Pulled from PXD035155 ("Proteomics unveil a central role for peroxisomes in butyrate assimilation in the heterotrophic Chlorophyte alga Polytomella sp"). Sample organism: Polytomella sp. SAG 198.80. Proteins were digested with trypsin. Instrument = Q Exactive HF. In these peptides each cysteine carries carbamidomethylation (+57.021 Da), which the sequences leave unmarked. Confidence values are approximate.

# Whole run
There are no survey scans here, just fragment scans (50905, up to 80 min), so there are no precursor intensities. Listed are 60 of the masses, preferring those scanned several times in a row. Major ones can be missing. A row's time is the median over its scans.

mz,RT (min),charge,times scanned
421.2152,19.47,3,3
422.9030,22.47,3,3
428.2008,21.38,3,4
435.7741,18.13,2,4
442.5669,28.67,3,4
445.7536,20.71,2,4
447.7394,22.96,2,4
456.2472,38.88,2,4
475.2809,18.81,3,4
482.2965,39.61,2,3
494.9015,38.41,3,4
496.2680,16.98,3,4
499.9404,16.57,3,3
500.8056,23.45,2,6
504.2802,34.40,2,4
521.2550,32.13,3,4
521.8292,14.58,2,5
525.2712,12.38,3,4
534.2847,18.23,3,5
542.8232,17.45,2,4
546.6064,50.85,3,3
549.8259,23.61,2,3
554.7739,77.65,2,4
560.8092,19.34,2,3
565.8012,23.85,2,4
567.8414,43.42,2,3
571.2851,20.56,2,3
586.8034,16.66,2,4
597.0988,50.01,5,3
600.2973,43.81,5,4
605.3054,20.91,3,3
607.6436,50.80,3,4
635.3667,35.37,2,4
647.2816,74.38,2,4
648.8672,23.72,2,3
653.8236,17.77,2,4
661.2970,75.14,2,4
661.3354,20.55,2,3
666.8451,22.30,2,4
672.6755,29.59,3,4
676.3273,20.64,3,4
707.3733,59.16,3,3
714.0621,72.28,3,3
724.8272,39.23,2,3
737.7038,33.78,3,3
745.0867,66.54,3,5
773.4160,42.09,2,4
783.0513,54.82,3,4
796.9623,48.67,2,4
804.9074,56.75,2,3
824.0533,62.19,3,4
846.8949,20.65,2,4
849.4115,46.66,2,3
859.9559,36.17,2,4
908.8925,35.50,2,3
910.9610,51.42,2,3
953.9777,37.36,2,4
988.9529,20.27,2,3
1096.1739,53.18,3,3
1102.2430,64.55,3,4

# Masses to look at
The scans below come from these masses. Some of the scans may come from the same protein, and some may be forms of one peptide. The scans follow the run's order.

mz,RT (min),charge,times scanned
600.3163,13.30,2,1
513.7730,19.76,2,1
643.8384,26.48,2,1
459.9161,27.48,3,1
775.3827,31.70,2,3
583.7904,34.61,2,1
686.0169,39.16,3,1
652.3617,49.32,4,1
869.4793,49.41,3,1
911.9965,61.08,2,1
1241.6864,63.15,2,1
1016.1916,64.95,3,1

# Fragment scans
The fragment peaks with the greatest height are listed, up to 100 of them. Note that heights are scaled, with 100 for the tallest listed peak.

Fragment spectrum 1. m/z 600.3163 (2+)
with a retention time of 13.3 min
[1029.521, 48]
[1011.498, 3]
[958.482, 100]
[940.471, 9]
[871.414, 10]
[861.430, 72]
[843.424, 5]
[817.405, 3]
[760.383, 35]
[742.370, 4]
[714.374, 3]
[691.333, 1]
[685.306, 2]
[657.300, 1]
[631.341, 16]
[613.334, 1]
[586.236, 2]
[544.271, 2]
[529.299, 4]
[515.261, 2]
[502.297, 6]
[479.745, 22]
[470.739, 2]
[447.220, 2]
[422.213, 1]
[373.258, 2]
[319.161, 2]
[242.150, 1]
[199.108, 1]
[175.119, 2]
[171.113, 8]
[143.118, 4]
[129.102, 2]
Proposed sequence: AVAPTEEEVVR
Certainty: near certain, 99%
Other possibilities: none
Source protein: ABC transporter domain-containing protein (PPAR00522_LOCUS4191, A0A7S0US55, Polytomella parva)
What each peak is:
143.118  a2
171.113  b2
175.119  y1
199.108  int(PT)
242.150  b3
373.258  y3
422.213  y7-H2O 2+
470.739  y8-H2O 2+
479.745  y8 2+
502.297  y4
515.261  y9 2+
586.236  int(PTEEE)
613.334  y5-H2O
631.341  y5
685.306  int(PTEEEV)
742.370  y6-H2O
760.383  y6
843.424  y7-H2O
861.430  y7
940.471  y8-H2O
958.482  y8
1029.521  y9

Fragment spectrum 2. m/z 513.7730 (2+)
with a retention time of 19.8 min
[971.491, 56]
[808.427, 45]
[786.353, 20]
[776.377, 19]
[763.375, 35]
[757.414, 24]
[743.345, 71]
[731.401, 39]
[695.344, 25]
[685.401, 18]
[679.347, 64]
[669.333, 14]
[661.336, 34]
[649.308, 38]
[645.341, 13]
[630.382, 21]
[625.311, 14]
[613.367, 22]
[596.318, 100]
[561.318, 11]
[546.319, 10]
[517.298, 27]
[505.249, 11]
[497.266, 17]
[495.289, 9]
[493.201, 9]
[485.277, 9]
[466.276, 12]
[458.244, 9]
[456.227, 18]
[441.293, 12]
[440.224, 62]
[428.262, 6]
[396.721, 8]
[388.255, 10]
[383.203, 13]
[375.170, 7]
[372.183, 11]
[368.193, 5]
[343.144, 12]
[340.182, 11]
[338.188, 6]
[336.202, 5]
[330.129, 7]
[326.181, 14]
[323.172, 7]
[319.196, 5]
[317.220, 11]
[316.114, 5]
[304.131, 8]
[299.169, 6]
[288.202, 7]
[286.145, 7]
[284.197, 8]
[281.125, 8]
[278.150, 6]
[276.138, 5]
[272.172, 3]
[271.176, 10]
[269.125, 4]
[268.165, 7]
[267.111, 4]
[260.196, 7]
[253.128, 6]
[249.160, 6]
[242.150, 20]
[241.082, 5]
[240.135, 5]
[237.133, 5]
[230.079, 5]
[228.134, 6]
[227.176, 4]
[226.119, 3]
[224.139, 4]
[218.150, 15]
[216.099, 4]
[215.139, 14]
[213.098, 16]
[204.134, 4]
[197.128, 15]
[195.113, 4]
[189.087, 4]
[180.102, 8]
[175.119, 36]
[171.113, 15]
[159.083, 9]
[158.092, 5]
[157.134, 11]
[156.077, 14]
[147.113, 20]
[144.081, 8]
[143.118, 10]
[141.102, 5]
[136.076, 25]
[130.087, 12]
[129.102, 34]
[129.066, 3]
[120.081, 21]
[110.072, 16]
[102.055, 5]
Proposed sequence: unknown

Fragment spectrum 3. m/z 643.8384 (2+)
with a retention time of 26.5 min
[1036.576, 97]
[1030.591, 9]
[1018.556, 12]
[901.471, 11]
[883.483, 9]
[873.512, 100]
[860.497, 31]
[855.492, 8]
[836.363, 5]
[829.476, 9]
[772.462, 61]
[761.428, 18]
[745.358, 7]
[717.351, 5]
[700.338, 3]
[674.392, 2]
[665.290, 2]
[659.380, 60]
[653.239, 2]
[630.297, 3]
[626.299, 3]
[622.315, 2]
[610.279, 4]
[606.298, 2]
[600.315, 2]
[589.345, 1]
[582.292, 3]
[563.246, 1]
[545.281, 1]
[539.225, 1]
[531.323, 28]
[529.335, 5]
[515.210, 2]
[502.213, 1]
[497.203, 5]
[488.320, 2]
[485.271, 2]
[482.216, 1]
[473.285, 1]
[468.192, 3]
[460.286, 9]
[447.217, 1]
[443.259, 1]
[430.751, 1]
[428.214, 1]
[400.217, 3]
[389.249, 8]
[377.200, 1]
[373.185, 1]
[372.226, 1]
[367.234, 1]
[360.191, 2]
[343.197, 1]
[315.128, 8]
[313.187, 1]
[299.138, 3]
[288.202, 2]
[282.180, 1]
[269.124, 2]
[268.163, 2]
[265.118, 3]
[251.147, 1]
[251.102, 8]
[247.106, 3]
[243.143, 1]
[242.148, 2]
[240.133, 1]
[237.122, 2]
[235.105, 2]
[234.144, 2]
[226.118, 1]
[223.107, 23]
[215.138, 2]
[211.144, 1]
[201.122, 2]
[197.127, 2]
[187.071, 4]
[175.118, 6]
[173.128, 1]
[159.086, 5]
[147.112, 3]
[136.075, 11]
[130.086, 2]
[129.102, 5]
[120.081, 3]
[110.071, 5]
Proposed sequence: SYYTLQAATLR
Certainty: near certain, 99%
Other possibilities: none
Source protein: ABC transporter domain-containing protein (PPAR00522_LOCUS4191, A0A7S0US55, Polytomella parva)
What each peak is:
136.075  immonium Y
175.118  y1
197.127  int(TL-H2O)
215.138  int(TL)
223.107  a2
237.122  int(YT-CO)
242.148  int(LQ)
247.106  int(YT-H2O)
251.102  b2
265.118  int(YT)
288.202  y2
313.187  int(LQA)
343.197  int(TLQ)
372.226  y3-NH3
389.249  y3
443.259  y4-NH3
460.286  y4
497.203  b4-H2O
515.210  b4
531.323  y5
610.279  b5-H2O
659.380  y6
772.462  y7
873.512  y8
1018.556  y9-H2O
1036.576  y9

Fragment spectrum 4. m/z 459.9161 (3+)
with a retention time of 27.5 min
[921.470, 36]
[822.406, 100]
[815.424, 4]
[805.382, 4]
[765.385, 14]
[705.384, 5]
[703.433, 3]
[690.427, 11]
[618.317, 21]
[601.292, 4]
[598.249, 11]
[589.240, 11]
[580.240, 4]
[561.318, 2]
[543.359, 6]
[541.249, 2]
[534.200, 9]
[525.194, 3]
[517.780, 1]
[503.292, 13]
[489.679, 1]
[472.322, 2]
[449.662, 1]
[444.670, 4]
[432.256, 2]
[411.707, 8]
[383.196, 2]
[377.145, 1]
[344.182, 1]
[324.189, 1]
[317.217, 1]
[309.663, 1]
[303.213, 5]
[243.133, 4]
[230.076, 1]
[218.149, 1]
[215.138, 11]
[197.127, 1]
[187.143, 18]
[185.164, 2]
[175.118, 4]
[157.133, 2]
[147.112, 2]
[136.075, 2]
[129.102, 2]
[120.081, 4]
Proposed sequence: TLELVGFDAEKR
Certainty: near certain, 99%
Other possibilities: none
Source protein: ABC transporter domain-containing protein (PPAR00522_LOCUS4191, A0A7S0US55, Polytomella parva)
What each peak is:
120.081  immonium F
175.118  y1
187.143  a2
197.127  b2-H2O
215.138  b2
243.133  int(LE)
303.213  y2
309.663  y5 2+
344.182  b3
383.196  y6 2+
411.707  y7 2+
432.256  y3
503.292  y4
517.780  y9 2+
601.292  y5-NH3
618.317  y5
765.385  y6
805.382  y7-NH3
822.406  y7
921.470  y8

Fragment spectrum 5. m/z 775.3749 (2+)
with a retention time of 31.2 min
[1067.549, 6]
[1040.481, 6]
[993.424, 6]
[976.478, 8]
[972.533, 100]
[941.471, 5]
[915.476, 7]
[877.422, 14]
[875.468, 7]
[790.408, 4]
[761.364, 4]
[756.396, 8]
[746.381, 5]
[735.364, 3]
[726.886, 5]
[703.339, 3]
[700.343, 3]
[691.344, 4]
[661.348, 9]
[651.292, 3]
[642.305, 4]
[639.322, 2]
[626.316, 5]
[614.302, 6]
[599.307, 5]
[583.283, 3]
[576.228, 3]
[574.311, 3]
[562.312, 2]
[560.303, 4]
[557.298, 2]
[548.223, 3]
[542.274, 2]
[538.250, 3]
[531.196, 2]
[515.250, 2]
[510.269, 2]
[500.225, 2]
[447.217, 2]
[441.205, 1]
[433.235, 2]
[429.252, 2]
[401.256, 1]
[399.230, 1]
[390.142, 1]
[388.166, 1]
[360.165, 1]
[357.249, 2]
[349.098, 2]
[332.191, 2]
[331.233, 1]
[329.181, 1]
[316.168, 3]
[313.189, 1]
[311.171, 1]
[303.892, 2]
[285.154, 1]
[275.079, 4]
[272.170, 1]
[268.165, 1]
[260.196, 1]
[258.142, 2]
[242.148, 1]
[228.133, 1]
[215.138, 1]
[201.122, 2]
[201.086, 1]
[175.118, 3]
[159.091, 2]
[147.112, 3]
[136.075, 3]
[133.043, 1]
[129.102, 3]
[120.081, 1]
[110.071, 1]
Proposed sequence: ALM(ox)NQVWMIDGQK
Certainty: very likely, 90%
Other possibilities: none
Source protein: ABC transporter domain-containing protein (PPAR00522_LOCUS4191, A0A7S0US55, Polytomella parva)
What each peak is:
129.102  y1-H2O
147.112  y1
159.091  immonium W
258.142  y2-NH3
268.165  b3-CH4SO
332.191  y3
447.217  y4
510.269  b5-CH4SO
560.303  y5
691.344  y6
877.422  y7
976.478  y8

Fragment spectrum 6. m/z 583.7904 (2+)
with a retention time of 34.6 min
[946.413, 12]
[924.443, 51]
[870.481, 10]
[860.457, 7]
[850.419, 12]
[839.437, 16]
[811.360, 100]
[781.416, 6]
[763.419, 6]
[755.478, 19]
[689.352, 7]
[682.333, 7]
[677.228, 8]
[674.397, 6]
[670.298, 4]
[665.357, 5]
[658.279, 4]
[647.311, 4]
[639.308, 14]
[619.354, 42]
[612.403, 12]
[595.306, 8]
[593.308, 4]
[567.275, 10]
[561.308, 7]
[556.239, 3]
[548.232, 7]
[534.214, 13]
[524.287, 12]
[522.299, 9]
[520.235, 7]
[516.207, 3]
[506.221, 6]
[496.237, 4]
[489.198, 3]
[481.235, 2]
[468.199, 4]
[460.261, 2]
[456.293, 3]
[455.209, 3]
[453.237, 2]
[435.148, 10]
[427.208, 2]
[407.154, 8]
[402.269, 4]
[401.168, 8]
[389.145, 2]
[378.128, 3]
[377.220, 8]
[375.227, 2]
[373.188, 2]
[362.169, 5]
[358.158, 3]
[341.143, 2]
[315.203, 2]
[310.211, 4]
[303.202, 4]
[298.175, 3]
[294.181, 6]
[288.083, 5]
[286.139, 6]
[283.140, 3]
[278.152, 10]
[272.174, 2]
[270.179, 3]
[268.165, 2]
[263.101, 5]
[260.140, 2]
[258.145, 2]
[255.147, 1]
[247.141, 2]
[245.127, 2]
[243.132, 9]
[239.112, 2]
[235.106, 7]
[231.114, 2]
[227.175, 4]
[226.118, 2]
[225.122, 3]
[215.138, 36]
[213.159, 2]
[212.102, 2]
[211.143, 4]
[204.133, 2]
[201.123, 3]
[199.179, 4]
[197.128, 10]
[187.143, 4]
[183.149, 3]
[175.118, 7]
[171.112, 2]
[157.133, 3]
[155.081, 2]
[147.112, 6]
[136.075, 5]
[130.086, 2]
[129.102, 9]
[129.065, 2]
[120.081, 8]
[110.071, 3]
Proposed sequence: EILGDDFVMK
Certainty: near certain, 99%
Other possibilities: none
Source protein: Thioredoxin domain-containing protein (PPAR00522_LOCUS5615, A0A7S0UU34, Polytomella parva)
What each peak is:
120.081  immonium F
129.102  y1-H2O
130.086  y1-NH3
147.112  y1
215.138  a2
225.122  b2-H2O
243.132  b2
260.140  y2-H2O
278.152  y2
286.139  int(LGD)
288.083  int(GDD)
362.169  int(DFV)
377.220  y3
378.128  int(DDF)
435.148  int(GDDF)
524.287  y4
639.308  y5
811.360  y7
924.443  y8

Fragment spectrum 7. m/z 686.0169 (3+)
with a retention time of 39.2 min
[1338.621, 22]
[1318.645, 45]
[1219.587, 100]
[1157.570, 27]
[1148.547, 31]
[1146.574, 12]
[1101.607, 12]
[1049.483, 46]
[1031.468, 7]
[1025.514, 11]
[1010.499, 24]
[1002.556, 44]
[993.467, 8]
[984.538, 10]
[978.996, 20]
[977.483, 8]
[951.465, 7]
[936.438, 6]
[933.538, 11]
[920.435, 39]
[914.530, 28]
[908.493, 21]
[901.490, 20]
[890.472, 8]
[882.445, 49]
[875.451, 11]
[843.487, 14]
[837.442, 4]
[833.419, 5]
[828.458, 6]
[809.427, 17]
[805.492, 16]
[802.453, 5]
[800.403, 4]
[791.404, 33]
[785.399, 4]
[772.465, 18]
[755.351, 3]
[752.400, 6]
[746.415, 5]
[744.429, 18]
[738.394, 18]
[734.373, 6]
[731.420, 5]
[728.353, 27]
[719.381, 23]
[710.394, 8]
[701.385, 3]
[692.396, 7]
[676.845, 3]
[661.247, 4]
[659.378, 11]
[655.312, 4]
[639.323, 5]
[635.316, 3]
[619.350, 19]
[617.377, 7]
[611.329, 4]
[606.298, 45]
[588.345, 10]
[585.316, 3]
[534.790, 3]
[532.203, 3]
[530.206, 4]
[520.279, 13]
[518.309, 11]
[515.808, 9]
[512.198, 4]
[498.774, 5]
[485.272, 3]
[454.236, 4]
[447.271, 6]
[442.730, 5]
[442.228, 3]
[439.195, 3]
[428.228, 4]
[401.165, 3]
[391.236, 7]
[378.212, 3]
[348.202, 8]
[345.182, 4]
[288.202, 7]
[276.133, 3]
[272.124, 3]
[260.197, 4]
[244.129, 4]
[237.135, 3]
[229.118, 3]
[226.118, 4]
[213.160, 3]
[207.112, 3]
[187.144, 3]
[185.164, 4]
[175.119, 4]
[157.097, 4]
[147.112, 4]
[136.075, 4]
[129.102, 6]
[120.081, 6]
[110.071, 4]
Proposed sequence: not identified
Some peaks fit a peptide that may have been co-isolated: VLFQYIPNYGR, charge 2, m/z 685.36; its peaks: y1 175.119, b2 213.160, y5 606.298, y6 719.381, y7 882.445, y8 1010.499, y9 1157.570

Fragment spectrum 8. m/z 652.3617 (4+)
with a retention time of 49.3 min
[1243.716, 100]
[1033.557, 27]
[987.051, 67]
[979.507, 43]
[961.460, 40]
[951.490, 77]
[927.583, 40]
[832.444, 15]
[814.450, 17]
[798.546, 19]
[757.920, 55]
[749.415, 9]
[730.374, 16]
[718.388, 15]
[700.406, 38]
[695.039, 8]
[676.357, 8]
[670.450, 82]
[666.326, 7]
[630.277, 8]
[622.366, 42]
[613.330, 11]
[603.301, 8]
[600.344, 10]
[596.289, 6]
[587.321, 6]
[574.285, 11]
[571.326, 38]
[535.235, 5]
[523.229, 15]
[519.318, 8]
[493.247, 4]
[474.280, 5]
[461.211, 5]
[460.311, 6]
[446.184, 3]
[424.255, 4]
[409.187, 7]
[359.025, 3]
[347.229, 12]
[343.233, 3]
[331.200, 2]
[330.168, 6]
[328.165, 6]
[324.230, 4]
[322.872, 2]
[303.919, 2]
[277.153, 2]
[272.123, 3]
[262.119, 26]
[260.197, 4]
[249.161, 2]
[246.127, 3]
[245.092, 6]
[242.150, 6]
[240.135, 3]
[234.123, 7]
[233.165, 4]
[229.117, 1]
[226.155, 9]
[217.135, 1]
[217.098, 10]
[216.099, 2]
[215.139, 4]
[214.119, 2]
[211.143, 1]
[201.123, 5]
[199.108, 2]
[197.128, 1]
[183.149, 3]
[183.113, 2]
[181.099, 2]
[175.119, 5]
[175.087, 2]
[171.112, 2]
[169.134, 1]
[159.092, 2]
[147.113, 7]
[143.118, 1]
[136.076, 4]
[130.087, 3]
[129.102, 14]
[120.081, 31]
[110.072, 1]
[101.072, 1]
Proposed sequence: FNFPKPTFLDGVTSQEKPLLSLK
Certainty: near certain, 99%
Other possibilities: none
Source protein: ABC transporter domain-containing protein (PPAR00522_LOCUS4191, A0A7S0US55, Polytomella parva)
What each peak is:
101.072  immonium Q
120.081  immonium F
129.102  y1-H2O
130.087  y1-NH3
147.113  y1
171.112  int(PT-CO)
181.099  int(PT-H2O)
183.113  int(VT-H2O)
183.149  int(PL-CO)
199.108  int(PT)
201.123  int(VT)
211.143  int(PL)
216.099  int(SQ)
226.155  int(PK)
229.117  int(LD)
234.123  a2
245.092  b2-NH3
260.197  y2
262.119  b2
272.123  int(DGV)
324.230  int(PLL)
347.229  y3
409.187  b3
424.255  int(PKPT)
460.311  y4
519.318  y9-H2O 2+
571.326  int(PKPTF)
574.285  int(PTFLD)
622.366  y11 2+
670.450  y6
700.406  y13 2+
749.415  y14-NH3 2+
757.920  y14 2+
798.546  y7
832.444  b7
927.583  y8
979.507  b8
987.051  y18 2+
1243.716  y11

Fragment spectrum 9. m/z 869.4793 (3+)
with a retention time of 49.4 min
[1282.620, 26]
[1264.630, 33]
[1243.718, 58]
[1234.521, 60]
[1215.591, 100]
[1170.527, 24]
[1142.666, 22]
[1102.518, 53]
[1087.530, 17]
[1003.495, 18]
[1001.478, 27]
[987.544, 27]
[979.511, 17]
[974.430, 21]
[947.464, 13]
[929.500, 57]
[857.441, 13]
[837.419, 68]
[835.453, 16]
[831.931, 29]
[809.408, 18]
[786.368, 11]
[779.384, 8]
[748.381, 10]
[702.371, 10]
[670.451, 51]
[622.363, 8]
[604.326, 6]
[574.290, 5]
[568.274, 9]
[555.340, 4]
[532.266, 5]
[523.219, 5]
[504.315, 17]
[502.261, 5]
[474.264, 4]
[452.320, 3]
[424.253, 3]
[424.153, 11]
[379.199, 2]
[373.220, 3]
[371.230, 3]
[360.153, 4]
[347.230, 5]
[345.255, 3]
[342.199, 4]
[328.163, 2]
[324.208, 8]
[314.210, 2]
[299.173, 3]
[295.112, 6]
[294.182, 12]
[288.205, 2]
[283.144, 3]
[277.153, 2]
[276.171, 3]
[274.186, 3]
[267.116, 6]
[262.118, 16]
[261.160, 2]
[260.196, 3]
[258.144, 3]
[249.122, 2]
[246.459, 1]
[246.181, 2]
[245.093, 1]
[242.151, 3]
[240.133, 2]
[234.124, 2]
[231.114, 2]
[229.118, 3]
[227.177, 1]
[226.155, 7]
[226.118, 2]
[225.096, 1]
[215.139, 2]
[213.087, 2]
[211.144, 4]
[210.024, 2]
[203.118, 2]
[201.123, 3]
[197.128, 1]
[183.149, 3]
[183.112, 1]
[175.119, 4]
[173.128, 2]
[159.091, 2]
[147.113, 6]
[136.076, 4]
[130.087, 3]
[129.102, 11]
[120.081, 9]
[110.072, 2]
Same neutral mass as scan 8, at another charge and at about the same time. Recurring here: that scan's b2, b8, y1, y2, y3, y6, y11 and y11 2+.
Proposed sequence: FNFPKPTFLDGVTSQEKPLLSLK
Certainty: very likely, 90%
Other possibilities: none
Source protein: ABC transporter domain-containing protein (PPAR00522_LOCUS4191, A0A7S0US55, Polytomella parva)
What each peak is:
120.081  immonium F
129.102  y1-H2O
130.087  y1-NH3
147.113  y1
234.124  a2
240.133  int(GVT-H2O)
245.093  b2-NH3
258.144  int(GVT)
260.196  y2
262.118  b2
347.230  y3
373.220  int(FPK)
424.253  int(PKPT)
452.320  int(KPLL)
622.363  y11 2+
670.451  y6
979.511  b8
1142.666  y10
1243.718  y11
1264.630  b11

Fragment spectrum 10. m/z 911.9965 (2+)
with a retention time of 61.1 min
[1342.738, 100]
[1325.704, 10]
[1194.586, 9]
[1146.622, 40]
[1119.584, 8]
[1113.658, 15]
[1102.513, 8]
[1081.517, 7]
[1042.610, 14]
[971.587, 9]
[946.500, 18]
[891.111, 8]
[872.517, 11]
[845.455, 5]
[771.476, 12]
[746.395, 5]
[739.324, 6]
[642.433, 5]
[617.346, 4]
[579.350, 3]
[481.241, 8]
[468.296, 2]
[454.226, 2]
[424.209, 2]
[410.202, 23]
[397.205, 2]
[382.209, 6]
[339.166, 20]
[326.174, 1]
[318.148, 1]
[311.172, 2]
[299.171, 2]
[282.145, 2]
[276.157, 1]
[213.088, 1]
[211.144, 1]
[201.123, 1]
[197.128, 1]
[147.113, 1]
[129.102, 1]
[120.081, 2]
Proposed sequence: (pyro)-QIGGAAPVSLTVEEVLEK
Certainty: near certain, 99%
Other possibilities: none
Source protein: ABC transporter domain-containing protein (PPAR00522_LOCUS4191, A0A7S0US55, Polytomella parva)
What each peak is:
129.102  y1-H2O
147.113  y1
197.128  a2
201.123  int(SL)
276.157  y2
282.145  b3
299.171  int(IGGA)
311.172  a4
339.166  b4
382.209  a5
410.202  b5
481.241  b6
617.346  y5
746.395  y6
845.455  y7
946.500  y8
1146.622  y10
1325.704  y12-NH3
1342.738  y12

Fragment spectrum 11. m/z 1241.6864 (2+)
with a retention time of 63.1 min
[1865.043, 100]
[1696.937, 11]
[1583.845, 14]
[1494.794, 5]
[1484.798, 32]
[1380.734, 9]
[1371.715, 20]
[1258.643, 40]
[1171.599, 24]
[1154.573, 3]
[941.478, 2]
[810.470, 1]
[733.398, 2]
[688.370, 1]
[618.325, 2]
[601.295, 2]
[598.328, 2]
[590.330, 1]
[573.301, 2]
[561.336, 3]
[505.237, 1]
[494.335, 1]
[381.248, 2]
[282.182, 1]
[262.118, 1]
Proposed sequence: FNVSGIPALVLLSPTGEVLNTNAR
Certainty: very likely, 90%
Other possibilities: none
Source protein: Thioredoxin domain-containing protein (PPAR00522_LOCUS5615, A0A7S0UU34, Polytomella parva)
What each peak is:
262.118  b2
282.182  int(IPA)
381.248  int(PALV)
494.335  int(PALVL)
505.237  b5
590.330  a6
601.295  b6-NH3
618.325  b6
688.370  y6
1154.573  y11-NH3
1171.599  y11
1258.643  y12
1371.715  y13
1484.798  y14
1696.937  y16
1865.043  y18

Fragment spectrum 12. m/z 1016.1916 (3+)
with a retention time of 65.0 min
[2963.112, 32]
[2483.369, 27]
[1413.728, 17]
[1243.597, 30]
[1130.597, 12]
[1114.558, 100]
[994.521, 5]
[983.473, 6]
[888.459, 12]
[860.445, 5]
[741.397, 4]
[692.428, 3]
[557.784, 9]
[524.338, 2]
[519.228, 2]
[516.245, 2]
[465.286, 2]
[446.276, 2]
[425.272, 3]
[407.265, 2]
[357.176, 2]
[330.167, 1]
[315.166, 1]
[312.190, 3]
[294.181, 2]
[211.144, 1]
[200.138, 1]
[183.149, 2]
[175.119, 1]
Proposed sequence: PLTIVSVEQYLQDFGLEPEFGTHSAIR
Certainty: very likely, 90%
Other possibilities: none
Source protein: ABC transporter domain-containing protein (PPAR00522_LOCUS4191, A0A7S0US55, Polytomella parva)
What each peak is:
175.119  y1
183.149  a2
211.144  b2
294.181  b3-H2O
312.190  b3
357.176  int(VEQ)
407.265  b4-H2O
425.272  b4
446.276  y4
524.338  b5
557.784  y10 2+
692.428  b7-H2O
741.397  y7
888.459  y8
1114.558  y10
1130.597  b10
1243.597  y11
1413.728  y13

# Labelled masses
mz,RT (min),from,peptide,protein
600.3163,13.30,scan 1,AVAPTEEEVVR,ABC transporter domain-containing protein (A0A7S0US55)
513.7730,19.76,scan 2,unknown,-
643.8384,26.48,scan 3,SYYTLQAATLR,ABC transporter domain-containing protein (A0A7S0US55)
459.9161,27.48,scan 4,TLELVGFDAEKR,ABC transporter domain-containing protein (A0A7S0US55)
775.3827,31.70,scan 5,ALM(ox)NQVWMIDGQK,ABC transporter domain-containing protein (A0A7S0US55)
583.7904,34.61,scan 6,EILGDDFVMK,Thioredoxin domain-containing protein (A0A7S0UU34)
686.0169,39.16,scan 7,unknown,-
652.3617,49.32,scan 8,FNFPKPTFLDGVTSQEKPLLSLK,ABC transporter domain-containing protein (A0A7S0US55)
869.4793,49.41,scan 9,FNFPKPTFLDGVTSQEKPLLSLK,ABC transporter domain-containing protein (A0A7S0US55)
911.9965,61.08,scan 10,(pyro)-QIGGAAPVSLTVEEVLEK,ABC transporter domain-containing protein (A0A7S0US55)
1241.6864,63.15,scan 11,FNVSGIPALVLLSPTGEVLNTNAR,Thioredoxin domain-containing protein (A0A7S0UU34)
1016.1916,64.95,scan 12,PLTIVSVEQYLQDFGLEPEFGTHSAIR,ABC transporter domain-containing protein (A0A7S0US55)

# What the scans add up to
- Scans 1, 3, 4, 5, 8, 9, 10 and 12: 7 peptides of ABC transporter domain-containing protein (PPAR00522_LOCUS4191, A0A7S0US55, Polytomella parva). These scans cover residues 42-59, 216-238, 340-373, 486-498 and 564-590 of its 680 residues.
- Scans 6 and 11: 2 peptides of Thioredoxin domain-containing protein (PPAR00522_LOCUS5615, A0A7S0UU34, Polytomella parva). These scans cover residues 12-21 and 114-137 of its 198 residues.